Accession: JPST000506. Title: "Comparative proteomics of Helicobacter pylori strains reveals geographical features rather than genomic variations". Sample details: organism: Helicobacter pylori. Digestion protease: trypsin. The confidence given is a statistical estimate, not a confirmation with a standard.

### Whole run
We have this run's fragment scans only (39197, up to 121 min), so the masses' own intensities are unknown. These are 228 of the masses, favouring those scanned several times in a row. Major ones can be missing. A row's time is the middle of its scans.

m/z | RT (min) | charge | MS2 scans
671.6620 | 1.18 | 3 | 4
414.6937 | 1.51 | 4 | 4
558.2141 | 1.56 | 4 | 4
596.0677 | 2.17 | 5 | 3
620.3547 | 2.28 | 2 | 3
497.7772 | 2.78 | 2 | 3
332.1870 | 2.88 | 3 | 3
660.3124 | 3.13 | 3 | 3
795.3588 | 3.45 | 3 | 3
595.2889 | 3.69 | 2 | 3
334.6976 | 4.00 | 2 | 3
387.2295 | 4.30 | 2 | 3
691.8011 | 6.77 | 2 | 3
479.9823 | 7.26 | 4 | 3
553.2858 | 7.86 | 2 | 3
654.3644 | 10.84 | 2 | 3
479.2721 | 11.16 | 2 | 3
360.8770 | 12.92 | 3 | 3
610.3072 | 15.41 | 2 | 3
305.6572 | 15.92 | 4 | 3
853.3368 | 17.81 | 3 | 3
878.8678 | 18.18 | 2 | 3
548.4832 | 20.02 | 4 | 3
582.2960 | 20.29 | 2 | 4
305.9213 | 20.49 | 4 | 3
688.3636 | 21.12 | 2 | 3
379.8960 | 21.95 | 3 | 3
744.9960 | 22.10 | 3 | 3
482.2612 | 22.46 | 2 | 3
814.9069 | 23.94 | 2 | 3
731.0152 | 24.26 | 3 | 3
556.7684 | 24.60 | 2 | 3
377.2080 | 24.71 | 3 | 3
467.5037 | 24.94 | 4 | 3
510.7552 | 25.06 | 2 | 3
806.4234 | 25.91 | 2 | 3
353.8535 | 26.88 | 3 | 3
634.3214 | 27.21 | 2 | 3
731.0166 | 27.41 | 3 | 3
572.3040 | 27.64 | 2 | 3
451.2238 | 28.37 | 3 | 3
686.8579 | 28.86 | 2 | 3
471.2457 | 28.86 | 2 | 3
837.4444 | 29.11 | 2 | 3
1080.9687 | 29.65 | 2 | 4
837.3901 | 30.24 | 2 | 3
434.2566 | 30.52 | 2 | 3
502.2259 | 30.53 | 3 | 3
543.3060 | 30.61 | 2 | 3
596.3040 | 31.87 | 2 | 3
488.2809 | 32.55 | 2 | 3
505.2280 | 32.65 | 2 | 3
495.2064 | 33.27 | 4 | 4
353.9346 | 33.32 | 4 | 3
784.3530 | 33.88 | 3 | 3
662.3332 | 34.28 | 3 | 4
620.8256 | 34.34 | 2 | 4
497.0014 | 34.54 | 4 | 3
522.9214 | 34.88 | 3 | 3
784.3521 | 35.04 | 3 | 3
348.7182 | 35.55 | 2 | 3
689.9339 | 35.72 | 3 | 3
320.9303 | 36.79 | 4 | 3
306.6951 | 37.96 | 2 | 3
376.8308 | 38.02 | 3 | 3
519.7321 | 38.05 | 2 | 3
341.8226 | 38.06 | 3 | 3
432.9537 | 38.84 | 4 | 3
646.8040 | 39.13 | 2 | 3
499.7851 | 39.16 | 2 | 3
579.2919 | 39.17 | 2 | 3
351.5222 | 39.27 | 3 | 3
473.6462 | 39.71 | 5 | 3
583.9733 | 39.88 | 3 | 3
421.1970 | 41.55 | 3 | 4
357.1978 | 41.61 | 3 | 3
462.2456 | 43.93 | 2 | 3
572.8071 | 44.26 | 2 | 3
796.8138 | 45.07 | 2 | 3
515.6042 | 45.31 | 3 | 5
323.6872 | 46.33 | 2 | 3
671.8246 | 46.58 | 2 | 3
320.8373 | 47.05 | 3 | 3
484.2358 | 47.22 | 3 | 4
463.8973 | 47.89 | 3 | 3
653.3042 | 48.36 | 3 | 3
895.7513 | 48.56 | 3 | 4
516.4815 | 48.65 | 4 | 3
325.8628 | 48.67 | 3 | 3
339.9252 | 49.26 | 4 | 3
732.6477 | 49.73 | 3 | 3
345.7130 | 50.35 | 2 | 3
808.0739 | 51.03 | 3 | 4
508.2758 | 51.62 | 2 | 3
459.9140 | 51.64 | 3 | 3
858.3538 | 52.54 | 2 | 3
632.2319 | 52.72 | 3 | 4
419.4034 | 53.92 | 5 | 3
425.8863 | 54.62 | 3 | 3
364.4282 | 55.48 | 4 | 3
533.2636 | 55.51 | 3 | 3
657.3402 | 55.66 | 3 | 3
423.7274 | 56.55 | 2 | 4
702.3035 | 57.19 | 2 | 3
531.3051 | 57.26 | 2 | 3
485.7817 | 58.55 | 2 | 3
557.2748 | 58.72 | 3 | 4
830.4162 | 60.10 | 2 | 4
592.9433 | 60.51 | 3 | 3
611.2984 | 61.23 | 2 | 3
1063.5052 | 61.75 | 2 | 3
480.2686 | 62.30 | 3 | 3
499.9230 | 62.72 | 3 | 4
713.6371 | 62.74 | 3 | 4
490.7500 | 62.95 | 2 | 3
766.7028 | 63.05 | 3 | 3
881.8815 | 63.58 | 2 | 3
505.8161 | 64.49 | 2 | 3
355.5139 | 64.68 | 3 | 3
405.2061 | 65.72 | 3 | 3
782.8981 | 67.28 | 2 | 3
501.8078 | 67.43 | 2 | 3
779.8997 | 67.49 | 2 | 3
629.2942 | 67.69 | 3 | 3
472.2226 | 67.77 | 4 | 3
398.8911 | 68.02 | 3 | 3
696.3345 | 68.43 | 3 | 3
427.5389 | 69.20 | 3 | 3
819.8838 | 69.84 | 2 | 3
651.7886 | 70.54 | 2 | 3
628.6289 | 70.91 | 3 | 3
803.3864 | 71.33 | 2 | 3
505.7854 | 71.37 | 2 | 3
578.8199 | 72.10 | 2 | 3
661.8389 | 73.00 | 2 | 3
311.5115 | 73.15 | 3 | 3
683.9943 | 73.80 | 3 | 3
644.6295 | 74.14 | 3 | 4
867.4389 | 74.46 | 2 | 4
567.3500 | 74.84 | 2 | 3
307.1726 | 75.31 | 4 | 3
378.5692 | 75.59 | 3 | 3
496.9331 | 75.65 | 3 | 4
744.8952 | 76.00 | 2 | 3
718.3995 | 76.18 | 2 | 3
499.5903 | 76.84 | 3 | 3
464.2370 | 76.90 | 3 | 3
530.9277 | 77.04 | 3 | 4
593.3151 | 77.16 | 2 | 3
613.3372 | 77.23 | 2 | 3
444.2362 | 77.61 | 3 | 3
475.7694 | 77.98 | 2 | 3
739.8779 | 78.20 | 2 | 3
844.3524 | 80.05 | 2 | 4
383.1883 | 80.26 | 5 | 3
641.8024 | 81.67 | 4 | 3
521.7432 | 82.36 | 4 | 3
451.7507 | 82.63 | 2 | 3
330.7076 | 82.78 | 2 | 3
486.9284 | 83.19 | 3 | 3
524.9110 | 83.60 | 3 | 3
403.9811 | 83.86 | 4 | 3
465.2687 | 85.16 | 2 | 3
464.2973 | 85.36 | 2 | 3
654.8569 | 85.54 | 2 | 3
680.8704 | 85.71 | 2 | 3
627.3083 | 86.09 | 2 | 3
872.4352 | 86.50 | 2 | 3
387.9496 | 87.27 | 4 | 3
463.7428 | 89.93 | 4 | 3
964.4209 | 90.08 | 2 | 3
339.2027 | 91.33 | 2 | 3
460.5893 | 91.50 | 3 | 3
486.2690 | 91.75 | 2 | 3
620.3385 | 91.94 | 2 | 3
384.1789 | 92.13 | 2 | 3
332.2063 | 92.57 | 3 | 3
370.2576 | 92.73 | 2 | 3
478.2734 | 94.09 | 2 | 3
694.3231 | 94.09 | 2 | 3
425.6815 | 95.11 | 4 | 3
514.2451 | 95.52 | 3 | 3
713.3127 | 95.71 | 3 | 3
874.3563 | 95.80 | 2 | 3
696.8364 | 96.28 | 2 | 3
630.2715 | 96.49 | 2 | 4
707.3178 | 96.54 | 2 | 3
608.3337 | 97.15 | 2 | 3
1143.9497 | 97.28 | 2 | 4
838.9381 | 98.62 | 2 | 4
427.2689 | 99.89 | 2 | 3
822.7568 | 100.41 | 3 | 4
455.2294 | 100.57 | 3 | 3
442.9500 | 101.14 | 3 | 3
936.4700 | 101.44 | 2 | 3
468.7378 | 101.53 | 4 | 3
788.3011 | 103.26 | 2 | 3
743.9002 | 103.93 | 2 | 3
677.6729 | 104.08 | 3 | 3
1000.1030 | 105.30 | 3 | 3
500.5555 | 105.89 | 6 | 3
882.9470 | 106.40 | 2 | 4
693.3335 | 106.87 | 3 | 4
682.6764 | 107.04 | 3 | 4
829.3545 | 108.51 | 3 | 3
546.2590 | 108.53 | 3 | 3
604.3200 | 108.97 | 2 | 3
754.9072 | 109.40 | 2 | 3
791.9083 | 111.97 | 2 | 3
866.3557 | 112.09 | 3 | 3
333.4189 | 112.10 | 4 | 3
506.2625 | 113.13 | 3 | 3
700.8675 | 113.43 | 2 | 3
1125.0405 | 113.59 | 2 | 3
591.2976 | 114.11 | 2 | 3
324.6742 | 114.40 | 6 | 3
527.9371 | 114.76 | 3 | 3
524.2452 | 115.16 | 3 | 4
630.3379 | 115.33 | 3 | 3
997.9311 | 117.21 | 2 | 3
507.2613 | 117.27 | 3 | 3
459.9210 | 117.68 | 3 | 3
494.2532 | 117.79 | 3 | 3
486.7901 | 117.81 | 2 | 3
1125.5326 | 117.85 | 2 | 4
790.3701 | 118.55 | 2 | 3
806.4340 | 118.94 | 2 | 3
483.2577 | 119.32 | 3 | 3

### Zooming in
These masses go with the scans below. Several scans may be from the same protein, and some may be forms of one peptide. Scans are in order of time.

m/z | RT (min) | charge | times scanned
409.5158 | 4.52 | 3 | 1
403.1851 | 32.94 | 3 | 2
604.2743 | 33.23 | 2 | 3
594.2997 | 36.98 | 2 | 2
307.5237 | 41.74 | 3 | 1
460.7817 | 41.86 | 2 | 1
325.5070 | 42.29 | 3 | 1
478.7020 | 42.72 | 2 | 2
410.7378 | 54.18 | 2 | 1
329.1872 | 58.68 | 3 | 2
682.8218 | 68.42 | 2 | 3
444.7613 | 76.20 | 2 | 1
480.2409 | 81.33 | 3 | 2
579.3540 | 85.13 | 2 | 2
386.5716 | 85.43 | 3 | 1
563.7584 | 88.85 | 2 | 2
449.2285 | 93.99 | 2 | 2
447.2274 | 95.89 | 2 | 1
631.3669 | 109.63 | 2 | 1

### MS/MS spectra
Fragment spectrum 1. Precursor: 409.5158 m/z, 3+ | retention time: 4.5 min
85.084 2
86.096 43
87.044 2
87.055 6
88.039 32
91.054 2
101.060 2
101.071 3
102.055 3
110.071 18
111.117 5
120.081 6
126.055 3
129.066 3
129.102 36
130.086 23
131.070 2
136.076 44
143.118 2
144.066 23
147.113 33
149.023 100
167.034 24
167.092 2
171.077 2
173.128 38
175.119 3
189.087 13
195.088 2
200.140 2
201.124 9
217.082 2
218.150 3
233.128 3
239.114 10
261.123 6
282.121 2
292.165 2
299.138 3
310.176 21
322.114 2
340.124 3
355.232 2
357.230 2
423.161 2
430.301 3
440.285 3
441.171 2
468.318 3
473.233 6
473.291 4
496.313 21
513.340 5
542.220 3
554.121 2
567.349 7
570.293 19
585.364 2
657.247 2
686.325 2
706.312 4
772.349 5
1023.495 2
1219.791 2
Fragment assignments: 147.113 y1 +K | 310.176 y2 +Y | 570.293 y4 +PY | 772.349 y6 +SD | 217.082 b2 +DT | 542.220 b5 +THS | 657.247 b6 +D | 129.102 y1-H2O | 130.086 y1-NH3 | 292.165 y2-H2O | 88.039 a1 | 189.087 a2 | 322.114 int. HSD-H2O | 340.124 int. HSD | 441.171 int. THSD | 110.071 Imm-H | 136.076 Imm-Y
Sequences that fit:
1. DTTHSDPYYK	firm, 99%

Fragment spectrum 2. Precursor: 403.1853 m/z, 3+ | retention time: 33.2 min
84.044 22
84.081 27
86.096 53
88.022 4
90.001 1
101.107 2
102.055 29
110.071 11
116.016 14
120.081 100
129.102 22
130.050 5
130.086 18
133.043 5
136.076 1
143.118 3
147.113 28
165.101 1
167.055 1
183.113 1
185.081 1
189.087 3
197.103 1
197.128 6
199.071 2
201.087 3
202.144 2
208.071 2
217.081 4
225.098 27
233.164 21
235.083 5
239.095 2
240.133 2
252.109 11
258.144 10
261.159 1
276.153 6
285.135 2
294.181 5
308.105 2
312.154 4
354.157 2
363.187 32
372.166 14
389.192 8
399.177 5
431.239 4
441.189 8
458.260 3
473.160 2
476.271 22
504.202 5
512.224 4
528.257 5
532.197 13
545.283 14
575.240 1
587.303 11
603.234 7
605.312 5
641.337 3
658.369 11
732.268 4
Fragment assignments: 147.113 y1 +K | 276.153 y2 +E | 363.187 y3 +S | 476.271 y4 +I | 605.312 y5 +E | 225.098 b2 +SH | 372.166 b3 +F | 532.197 b4 +C[Carbamidomethyl] | 603.234 b5 +A | 129.102 y1-H2O | 130.086 y1-NH3 | 258.144 y2-H2O | 458.260 y4-H2O | 587.303 y5-H2O | 354.157 b3-H2O | 197.103 a2 | 504.202 a4 | 575.240 a5 | 189.087 int. SE-CO | 199.071 int. SE-H2O | 201.087 int. AE | 217.081 int. SE | 285.135 int. HF | 308.105 int. FC[Carbamidomethyl] | 84.044 Imm-E-H2O | 84.081 Imm-K-NH3 | 86.096 Imm-L/I | 101.107 Imm-K | 102.055 Imm-E | 110.071 Imm-H | 120.081 Imm-F | 133.043 Imm-C(cam)
Sequences that fit:
1. SHFC[Carbamidomethyl]AEISEK	firm, 99%

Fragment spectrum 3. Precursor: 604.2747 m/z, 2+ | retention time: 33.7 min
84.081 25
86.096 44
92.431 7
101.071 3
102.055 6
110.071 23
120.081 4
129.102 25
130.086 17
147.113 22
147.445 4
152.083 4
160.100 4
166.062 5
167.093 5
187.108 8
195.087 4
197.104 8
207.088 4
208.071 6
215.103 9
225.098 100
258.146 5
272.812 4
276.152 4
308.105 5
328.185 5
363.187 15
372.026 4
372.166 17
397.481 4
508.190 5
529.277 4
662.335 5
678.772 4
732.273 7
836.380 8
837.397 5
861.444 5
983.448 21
Same neutral mass as scan 2, in a different charge state. The peaks in common include scan 2's b2, b3, y1, y2 and y3.
Fragment assignments: 147.113 y1 +K | 276.152 y2 +E | 363.187 y3 +S | 836.380 y7 | 983.448 y8 +F | 225.098 b2 +SH | 372.166 b3 +F | 732.273 b6 +C[Carbamidomethyl]AE | 129.102 y1-H2O | 130.086 y1-NH3 | 258.146 y2-H2O | 207.088 b2-H2O | 197.104 a2 | 308.105 int. FC[Carbamidomethyl] | 84.081 Imm-K-NH3 | 86.096 Imm-L/I | 102.055 Imm-E | 110.071 Imm-H | 120.081 Imm-F
Sequences that fit:
1. SHFC[Carbamidomethyl]AEISEK	firm, 99%

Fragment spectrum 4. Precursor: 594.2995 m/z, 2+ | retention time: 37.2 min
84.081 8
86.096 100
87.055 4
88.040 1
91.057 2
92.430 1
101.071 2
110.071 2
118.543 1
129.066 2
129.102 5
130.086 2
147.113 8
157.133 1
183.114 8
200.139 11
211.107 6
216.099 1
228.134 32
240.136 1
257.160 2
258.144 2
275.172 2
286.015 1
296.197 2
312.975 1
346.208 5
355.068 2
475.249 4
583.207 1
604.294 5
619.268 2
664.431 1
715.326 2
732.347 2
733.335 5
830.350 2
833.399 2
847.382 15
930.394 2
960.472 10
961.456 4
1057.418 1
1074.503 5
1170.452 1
Fragment assignments: 147.113 y1 +K | 275.172 y2 +Q | 346.208 y3 +A | 475.249 y4 +E | 604.294 y5 +E | 733.335 y6 +E | 847.382 y7 +N | 960.472 y8 +I | 1074.503 y9 +N | 228.134 b2 +IN | 129.102 y1-H2O | 130.086 y1-NH3 | 257.160 y2-H2O | 258.144 y2-NH3 | 715.326 y6-H2O | 830.350 y7-NH3 | 211.107 b2-NH3 | 200.139 a2 | 84.081 Imm-K-NH3 | 86.096 Imm-L/I | 87.055 Imm-N | 101.071 Imm-Q
Sequences that fit:
1. ININEEEAQK	firm, 99%

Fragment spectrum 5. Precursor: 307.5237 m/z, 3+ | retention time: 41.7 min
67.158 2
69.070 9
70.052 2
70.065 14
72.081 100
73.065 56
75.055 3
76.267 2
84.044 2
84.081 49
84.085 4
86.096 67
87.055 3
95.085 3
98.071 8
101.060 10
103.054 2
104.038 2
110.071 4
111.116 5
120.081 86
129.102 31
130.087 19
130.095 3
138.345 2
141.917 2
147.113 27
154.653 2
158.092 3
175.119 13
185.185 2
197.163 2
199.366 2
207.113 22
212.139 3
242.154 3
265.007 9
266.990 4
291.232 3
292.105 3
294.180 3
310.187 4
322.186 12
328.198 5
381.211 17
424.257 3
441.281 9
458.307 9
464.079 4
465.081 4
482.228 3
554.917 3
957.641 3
Fragment assignments: 147.113 y1 +K | 294.180 y2 +F | 381.211 y3 +S | 328.198 b3 +KAQ | 441.281 b4 +L | 129.102 y1-H2O | 130.087 y1-NH3 | 310.187 b3-H2O | 424.257 b4-NH3 | 212.139 b4-H2O++ | 72.081 Imm-V | 84.044 Imm-Q-NH3 | 84.081 Imm-K-NH3 | 86.096 Imm-L/I | 120.081 Imm-F
Sequences that fit:
1. KAQLVSFK	firm, 98%

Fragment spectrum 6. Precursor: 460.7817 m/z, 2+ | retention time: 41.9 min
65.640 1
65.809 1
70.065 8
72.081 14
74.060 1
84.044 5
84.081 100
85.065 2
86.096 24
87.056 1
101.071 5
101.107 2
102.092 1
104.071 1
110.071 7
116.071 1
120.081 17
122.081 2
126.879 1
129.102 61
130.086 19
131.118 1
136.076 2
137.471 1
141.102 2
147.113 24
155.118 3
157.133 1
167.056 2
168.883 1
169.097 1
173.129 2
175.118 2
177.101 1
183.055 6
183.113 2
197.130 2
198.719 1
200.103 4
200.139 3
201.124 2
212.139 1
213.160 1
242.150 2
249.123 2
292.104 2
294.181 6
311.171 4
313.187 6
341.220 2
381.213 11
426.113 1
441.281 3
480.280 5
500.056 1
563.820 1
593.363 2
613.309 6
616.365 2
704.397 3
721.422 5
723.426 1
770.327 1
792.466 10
Same neutral mass as scan 5, in a different charge state and at about the same time. The peaks in common include scan 5's b4, y1, y2 and y3.
Fragment assignments: 147.113 y1 +K | 294.181 y2 +F | 381.213 y3 +S | 480.280 y4 +V | 593.363 y5 +L | 721.422 y6 +Q | 792.466 y7 +A | 200.139 b2 +KA | 441.281 b4 +QL | 129.102 y1-H2O | 130.086 y1-NH3 | 704.397 y6-NH3 | 183.113 b2-NH3 | 311.171 b3-NH3 | 212.139 b4-H2O++ | 101.107 a1 | 313.187 int. AQL | 341.220 int. QLV | 72.081 Imm-V | 84.044 Imm-Q-NH3 | 84.081 Imm-K-NH3 | 86.096 Imm-L/I | 101.071 Imm-Q | 120.081 Imm-F
Sequences that fit:
1. KAQLVSFK	firm, 99%

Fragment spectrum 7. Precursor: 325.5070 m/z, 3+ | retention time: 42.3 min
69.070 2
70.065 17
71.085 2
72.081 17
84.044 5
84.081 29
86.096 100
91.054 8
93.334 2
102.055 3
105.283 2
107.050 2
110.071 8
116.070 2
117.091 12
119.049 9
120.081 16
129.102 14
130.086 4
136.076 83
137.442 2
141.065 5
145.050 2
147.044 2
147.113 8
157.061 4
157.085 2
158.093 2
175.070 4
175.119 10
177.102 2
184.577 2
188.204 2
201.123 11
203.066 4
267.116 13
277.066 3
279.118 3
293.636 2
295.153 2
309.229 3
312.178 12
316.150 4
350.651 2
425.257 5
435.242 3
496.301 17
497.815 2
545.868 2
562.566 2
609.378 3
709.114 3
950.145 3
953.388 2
Fragment assignments: 175.119 y1 +R | 312.178 y2 +H | 425.257 y3 +L | 496.301 y4 +A | 609.378 y5 +L | 158.093 y1-NH3 | 295.153 y2-NH3 | 175.070 int. SD-CO | 203.066 int. SD | 316.150 int. SDL | 86.096 Imm-L/I | 110.071 Imm-H | 136.076 Imm-Y
Sequences that fit:
1. YSDLALHR	good, 85%
2. none of these	speculative, 15%

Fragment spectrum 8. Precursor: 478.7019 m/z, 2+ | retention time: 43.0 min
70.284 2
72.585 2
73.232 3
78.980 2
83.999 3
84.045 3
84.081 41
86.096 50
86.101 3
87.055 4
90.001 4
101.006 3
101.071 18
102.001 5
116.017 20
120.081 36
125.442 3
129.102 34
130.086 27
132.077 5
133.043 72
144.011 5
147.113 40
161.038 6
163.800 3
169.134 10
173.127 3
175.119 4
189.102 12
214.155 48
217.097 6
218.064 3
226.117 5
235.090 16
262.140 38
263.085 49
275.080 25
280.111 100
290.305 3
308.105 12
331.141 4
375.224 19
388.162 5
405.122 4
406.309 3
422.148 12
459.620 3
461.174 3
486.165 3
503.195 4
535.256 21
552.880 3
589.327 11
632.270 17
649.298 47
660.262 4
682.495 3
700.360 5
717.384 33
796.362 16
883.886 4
Fragment assignments: 147.113 y1 +K | 262.140 y2 +D | 375.224 y3 +L | 535.256 y4 +C[Carbamidomethyl] | 649.298 y5 +N | 796.362 y6 +F | 308.105 b2 +C[Carbamidomethyl]F | 422.148 b3 +N | 129.102 y1-H2O | 130.086 y1-NH3 | 632.270 y5-NH3 | 405.122 b3-NH3 | 133.043 a1 | 280.111 a2 | 275.080 int. NC[Carbamidomethyl] | 388.162 int. NC[Carbamidomethyl]L | 503.195 int. NC[Carbamidomethyl]LD | 84.081 Imm-K-NH3 | 86.096 Imm-L/I | 87.055 Imm-N | 120.081 Imm-F
Sequences that fit:
1. C[Carbamidomethyl]FNC[Carbamidomethyl]LDK	firm, 99%

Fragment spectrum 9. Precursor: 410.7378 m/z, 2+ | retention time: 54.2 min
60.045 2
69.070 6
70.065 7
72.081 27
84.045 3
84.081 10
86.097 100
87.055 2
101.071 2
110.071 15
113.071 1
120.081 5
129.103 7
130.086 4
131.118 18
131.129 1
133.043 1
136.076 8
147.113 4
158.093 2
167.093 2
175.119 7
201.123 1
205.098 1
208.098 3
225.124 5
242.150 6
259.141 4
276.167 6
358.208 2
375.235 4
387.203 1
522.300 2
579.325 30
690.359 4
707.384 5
Fragment assignments: 175.119 y1 +R | 276.167 y2 +T | 375.235 y3 +V | 522.300 y4 +F | 579.325 y5 +G | 707.384 y6 +Q | 242.150 b2 +IQ | 158.093 y1-NH3 | 259.141 y2-NH3 | 358.208 y3-NH3 | 690.359 y6-NH3 | 225.124 b2-NH3 | 201.123 int. VT | 205.098 int. GF | 72.081 Imm-V | 84.045 Imm-Q-NH3 | 86.097 Imm-L/I | 101.071 Imm-Q | 120.081 Imm-F
Sequences that fit:
1. IQGFVTR	firm, 99%

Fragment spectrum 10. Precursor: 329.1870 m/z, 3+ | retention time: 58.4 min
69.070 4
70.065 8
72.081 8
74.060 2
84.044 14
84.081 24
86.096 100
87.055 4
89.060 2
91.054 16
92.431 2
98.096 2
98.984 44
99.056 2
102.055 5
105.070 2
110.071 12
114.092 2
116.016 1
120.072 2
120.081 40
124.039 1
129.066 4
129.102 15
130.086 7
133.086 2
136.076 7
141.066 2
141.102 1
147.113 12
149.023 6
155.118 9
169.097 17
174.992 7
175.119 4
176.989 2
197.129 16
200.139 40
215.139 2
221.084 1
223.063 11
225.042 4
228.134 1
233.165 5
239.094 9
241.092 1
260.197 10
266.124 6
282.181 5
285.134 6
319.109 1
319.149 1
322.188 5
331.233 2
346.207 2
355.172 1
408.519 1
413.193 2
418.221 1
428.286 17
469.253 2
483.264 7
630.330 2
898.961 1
Fragment assignments: 147.113 y1 +K | 74.060 y1++ | 346.207 y3 +QA | 483.264 y4 +H | 630.330 y5 +F | 129.102 y1-H2O | 130.086 y1-NH3 | 200.139 y2-H2O | 102.055 a1 | 215.139 a2 | 413.193 int. FHQ | 84.044 Imm-E-H2O | 84.081 Imm-K-NH3 | 86.096 Imm-L/I | 110.071 Imm-H | 120.081 Imm-F
Sequences that fit:
1. ELLFHQAK	good, 85%
2. none of these	speculative, 15%

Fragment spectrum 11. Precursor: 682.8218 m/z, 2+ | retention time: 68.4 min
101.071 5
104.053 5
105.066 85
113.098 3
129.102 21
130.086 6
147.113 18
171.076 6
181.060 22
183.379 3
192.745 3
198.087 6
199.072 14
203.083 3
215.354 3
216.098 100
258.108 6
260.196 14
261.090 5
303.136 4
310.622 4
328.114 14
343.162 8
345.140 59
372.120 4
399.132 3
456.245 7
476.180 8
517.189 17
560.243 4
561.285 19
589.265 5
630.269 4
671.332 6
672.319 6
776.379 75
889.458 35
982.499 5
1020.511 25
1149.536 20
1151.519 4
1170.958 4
Fragment assignments: 147.113 y1 +K | 260.196 y2 +I | 561.285 y5 +GED | 776.379 y7 +SQ | 889.458 y8 +I | 1020.511 y9 +M | 1149.536 y10 +E | 216.098 b2 +SQ | 345.140 b3 +E | 476.180 b4 +M | 589.265 b5 +I | 129.102 y1-H2O | 130.086 y1-NH3 | 671.332 y6-H2O | 672.319 y6-NH3 | 198.087 b2-H2O | 199.072 b2-NH3 | 328.114 b3-NH3 | 258.108 int. QE | 261.090 int. EM | 101.071 Imm-Q | 104.053 Imm-M
Sequences that fit:
1. SQEMISQGEDIK	firm, 99%

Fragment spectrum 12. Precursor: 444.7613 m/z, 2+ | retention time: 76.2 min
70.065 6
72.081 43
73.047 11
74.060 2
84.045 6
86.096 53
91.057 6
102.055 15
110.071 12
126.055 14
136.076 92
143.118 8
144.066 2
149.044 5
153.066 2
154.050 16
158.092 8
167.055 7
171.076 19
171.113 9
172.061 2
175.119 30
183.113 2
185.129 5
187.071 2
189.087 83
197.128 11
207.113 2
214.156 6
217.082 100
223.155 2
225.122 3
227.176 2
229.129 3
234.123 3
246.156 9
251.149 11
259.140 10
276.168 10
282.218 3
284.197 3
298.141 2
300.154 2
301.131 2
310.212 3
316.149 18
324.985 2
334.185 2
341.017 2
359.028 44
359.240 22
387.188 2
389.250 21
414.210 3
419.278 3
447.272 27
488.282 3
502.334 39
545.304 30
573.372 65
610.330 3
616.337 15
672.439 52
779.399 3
Fragment assignments: 175.119 y1 +R | 276.168 y2 +T | 389.250 y3 +I | 502.334 y4 +L | 573.372 y5 +A | 672.439 y6 +V | 217.082 b2 +SE | 316.149 b3 +V | 387.188 b4 +A | 158.092 y1-NH3 | 259.140 y2-NH3 | 298.141 b3-H2O | 189.087 a2 | 143.118 int. VA-CO | 171.113 int. VA | 185.129 int. AL | 227.176 int. LI | 284.197 int. VAL | 300.154 int. EVA | 72.081 Imm-V | 74.060 Imm-T | 84.045 Imm-E-H2O | 86.096 Imm-L/I | 102.055 Imm-E
Sequences that fit:
1. SEVALITR	firm, 99%

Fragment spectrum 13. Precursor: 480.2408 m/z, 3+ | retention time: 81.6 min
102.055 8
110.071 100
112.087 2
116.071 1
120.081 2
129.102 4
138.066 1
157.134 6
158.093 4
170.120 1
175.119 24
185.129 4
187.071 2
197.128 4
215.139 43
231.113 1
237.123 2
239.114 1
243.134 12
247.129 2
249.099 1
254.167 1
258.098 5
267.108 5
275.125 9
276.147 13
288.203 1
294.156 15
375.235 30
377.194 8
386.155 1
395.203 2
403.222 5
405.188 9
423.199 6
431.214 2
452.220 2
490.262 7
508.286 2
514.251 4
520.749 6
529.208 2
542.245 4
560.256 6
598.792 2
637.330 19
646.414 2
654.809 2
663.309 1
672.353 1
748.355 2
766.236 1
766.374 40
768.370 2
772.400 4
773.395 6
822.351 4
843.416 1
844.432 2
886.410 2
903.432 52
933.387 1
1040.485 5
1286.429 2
Fragment assignments: 175.119 y1 +R | 288.203 y2 +L | 375.235 y3 +S | 490.262 y4 +D | 637.330 y5 +F | 766.374 y6 +E | 903.432 y7 +H | 452.220 y7++ | 1040.485 y8 +H | 520.749 y8++ | 598.792 y10++ +GV | 663.309 y11++ +E | 243.134 b2 +IE | 158.093 y1-NH3 | 237.123 y4-NH3++ | 748.355 y6-H2O | 886.410 y7-NH3 | 215.139 a2 | 187.071 int. EG | 239.114 int. HE-CO | 247.129 int. HH-CO | 249.099 int. HE-H2O | 267.108 int. HE | 275.125 int. HH | 294.156 int. GVH | 423.199 int. EGVH | 431.214 int. GVHH | 529.208 int. HEFD | 102.055 Imm-E | 110.071 Imm-H | 112.087 Imm-R-NH3 | 120.081 Imm-F
Sequences that fit:
1. IEGVHHEFDSLR	firm, 99%

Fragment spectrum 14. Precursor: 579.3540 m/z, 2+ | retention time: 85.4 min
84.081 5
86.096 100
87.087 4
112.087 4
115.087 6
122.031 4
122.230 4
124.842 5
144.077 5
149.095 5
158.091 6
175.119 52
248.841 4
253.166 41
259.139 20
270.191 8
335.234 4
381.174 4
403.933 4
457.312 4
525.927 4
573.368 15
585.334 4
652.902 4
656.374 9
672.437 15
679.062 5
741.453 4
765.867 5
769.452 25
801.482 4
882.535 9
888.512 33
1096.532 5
Against scan 12, this peptide measures about 269.19 Da heavier. The peaks in common include that scan's y1, y5 and y6. Moved by the same mass: that scan's b3 to 585.334 (b5 here), b4 to 656.374 (b6 here).
Fragment assignments: 175.119 y1 +R | 573.368 y5 | 672.437 y6 +V | 801.482 y7 +E | 888.512 y8 +S | 270.191 b2 +LR | 585.334 b5 +SEV | 656.374 b6 +A | 769.452 b7 +L | 882.535 b8 +I | 158.091 y1-NH3 | 259.139 y2-NH3 | 253.166 b2-NH3 | 86.096 Imm-L/I | 112.087 Imm-R-NH3
Sequences that fit:
1. LRSEVALITR	firm, 99%

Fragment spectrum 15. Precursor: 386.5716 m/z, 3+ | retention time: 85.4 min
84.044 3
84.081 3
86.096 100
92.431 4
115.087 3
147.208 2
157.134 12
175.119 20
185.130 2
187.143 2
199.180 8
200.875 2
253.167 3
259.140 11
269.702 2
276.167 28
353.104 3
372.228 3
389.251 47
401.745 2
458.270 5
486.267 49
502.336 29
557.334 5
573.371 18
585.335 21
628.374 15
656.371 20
Same neutral mass as scan 14, at another charge and at about the same time. The peaks in common include that scan's b5, b6, y1 and y5.
Fragment assignments: 175.119 y1 +R | 276.167 y2 +T | 389.251 y3 +I | 502.336 y4 +L | 573.371 y5 +A | 486.267 b4 | 585.335 b5 +V | 656.371 b6 +A | 259.140 y2-NH3 | 372.228 y3-NH3 | 253.167 b2-NH3 | 458.270 a4 | 628.374 a6 | 157.134 int. AL-CO | 185.130 int. AL | 84.044 Imm-E-H2O | 86.096 Imm-L/I
Sequences that fit:
1. LRSEVALITR	firm, 99%

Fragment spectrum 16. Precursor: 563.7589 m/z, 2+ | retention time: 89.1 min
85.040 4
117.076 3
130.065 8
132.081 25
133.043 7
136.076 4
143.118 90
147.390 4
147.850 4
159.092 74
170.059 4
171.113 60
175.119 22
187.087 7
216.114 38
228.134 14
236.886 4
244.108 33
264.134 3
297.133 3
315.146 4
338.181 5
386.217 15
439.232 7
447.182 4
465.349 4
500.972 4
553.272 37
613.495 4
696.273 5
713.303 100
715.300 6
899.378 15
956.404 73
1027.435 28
Fragment assignments: 175.119 y1 +R | 338.181 y2 +Y | 439.232 y3 +T | 553.272 y4 +N | 713.303 y5 +C[Carbamidomethyl] | 899.378 y6 +W | 956.404 y7 +G | 1027.435 y8 +A | 171.113 b2 +VA | 228.134 b3 +G | 696.273 y5-NH3 | 143.118 a2 | 216.114 int. GW-CO | 244.108 int. GW | 315.146 int. AGW | 133.043 Imm-C(cam) | 136.076 Imm-Y | 159.092 Imm-W
Sequences that fit:
1. VAGWC[Carbamidomethyl]NTYR	firm, 99%

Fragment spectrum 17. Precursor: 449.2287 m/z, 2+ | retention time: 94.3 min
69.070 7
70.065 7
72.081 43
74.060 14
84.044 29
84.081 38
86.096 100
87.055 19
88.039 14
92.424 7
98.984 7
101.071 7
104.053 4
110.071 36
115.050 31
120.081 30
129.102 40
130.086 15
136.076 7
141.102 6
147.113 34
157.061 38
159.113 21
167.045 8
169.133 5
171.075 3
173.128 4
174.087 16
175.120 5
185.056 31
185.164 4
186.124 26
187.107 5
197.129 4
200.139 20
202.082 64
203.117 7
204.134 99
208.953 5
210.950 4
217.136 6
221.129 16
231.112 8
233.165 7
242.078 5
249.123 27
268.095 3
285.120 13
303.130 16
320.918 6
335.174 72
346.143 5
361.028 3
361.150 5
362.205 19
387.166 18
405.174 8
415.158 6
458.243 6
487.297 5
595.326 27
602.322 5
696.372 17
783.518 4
Fragment assignments: 147.113 y1 +K | 204.134 y2 +G | 335.174 y3 +M | 595.326 y5 +FL | 696.372 y6 +T | 202.082 b2 +SN | 303.130 b3 +T | 129.102 y1-H2O | 130.086 y1-NH3 | 186.124 y2-H2O | 187.107 y2-NH3 | 185.056 b2-NH3 | 285.120 b3-H2O | 174.087 a2 | 221.129 int. TF-CO | 231.112 int. TF-H2O | 249.123 int. TF | 362.205 int. TFL | 74.060 Imm-T | 84.081 Imm-K-NH3 | 86.096 Imm-L/I | 87.055 Imm-N | 104.053 Imm-M | 120.081 Imm-F
Sequences that fit:
1. SNTFLMGK	firm, 99%

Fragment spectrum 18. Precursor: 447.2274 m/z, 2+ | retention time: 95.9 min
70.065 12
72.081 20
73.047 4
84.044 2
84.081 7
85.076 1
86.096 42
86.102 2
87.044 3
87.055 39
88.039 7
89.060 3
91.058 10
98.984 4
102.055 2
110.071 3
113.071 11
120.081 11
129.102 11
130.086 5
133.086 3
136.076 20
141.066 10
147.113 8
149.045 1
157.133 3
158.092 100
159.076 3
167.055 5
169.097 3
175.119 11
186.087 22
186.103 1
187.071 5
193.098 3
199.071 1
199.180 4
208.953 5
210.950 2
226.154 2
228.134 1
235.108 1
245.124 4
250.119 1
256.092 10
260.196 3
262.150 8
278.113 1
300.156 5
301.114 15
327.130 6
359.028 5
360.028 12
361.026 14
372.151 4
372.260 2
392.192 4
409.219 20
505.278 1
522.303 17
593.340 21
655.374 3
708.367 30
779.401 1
Fragment assignments: 175.119 y1 +R | 262.150 y2 +S | 409.219 y3 +F | 522.303 y4 +L | 593.340 y5 +A | 708.367 y6 +D | 779.401 y7 +A | 186.087 b2 +[Carbamidomethyl]-GA | 301.114 b3 +D | 372.151 b4 +A | 245.124 y2-NH3 | 392.192 y3-NH3 | 505.278 y4-NH3 | 87.055 a1 | 158.092 a2 | 159.076 int. AD-CO | 187.071 int. AD | 235.108 int. FS | 300.156 int. DAL | 86.096 Imm-L/I | 88.039 Imm-D | 120.081 Imm-F
Sequences that fit:
1. [Carbamidomethyl]-GADALFSR	tentative, 45%
2. [Carbamidomethyl]-GADAIFSR	tentative, 45%

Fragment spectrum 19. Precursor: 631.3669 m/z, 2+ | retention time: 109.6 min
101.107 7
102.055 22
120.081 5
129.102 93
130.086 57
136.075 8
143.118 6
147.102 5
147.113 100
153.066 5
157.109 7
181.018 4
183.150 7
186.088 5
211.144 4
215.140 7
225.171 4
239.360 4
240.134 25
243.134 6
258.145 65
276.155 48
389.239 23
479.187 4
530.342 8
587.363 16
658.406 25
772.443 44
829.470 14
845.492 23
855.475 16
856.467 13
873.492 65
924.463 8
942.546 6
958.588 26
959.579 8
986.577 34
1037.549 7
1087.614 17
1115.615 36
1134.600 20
Fragment assignments: 147.113 y1 +K | 276.155 y2 +E | 389.239 y3 +L | 530.342 b4 | 587.363 b5 +G | 658.406 b6 +A | 772.443 b7 +N | 873.492 b8 +T | 986.577 b9 +L | 1115.615 b10 +E | 129.102 y1-H2O | 130.086 y1-NH3 | 258.145 y2-H2O | 1087.614 y10-H2O | 855.475 b8-H2O | 856.467 b8-NH3 | 845.492 a8 | 186.088 int. AN | 215.140 int. TL | 243.134 int. LE | 101.107 Imm-K | 102.055 Imm-E | 120.081 Imm-F
Sequences that fit:
1. RIFIGANTLEK	firm, 99%

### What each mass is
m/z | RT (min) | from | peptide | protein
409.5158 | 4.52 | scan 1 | DTTHSDPYYK | a variant or close relative of tlpC
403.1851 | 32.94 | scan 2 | SHFC[Carbamidomethyl]AEISEK | a variant or close relative of aspS
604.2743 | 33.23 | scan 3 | SHFC[Carbamidomethyl]AEISEK | a variant or close relative of aspS
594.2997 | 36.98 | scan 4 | ININEEEAQK | aspS
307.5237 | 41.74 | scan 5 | KAQLVSFK | tlpC
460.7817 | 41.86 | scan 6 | KAQLVSFK | tlpC
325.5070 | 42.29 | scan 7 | YSDLALHR | RNB domain-containing ribonuclease (A0AB74KQP0)
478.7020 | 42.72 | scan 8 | C[Carbamidomethyl]FNC[Carbamidomethyl]LDK | rpoA
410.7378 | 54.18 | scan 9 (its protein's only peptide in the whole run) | IQGFVTR | HP_1459 (or a close relative) (rests on one peptide)
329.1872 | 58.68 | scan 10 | ELLFHQAK | RNB domain-containing ribonuclease (A0AB74KQP0)
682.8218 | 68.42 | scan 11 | SQEMISQGEDIK | tlpC
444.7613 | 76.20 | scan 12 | SEVALITR | aspS
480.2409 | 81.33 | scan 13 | IEGVHHEFDSLR | rpoA
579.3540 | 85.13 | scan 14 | LRSEVALITR | aspS
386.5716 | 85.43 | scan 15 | LRSEVALITR | aspS
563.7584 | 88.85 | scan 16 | VAGWC[Carbamidomethyl]NTYR | aspS
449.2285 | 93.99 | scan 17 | SNTFLMGK | tlpC
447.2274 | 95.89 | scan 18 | [Carbamidomethyl]-GADALFSR (I or L uncertain) | a variant or close relative of aspS
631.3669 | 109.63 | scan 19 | RIFIGANTLEK | tlpC

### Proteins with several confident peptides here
- Scans 1, 5, 6, 11, 17 and 19: 5 peptides of Methyl-accepting chemotaxis protein TlpC (tlpC, A0AAE7PHC7) or of its close relatives.
- Scans 2, 3, 4, 12, 14, 15, 16 and 18: 6 peptides of Aspartate--tRNA(Asp/Asn) ligase (aspS, Q9ZLL9) or of its close relatives.
- Scans 7 and 10: 2 peptides of RNB domain-containing ribonuclease (EGM89_05225, A0AB74KQP0). These scans cover residues 515-522 and 526-533 of its 644 residues.
- Scans 8 and 13: 2 peptides of DNA-directed RNA polymerase subunit alpha (rpoA, P56001). These scans cover residues 61-72 and 270-276 of its 344 residues.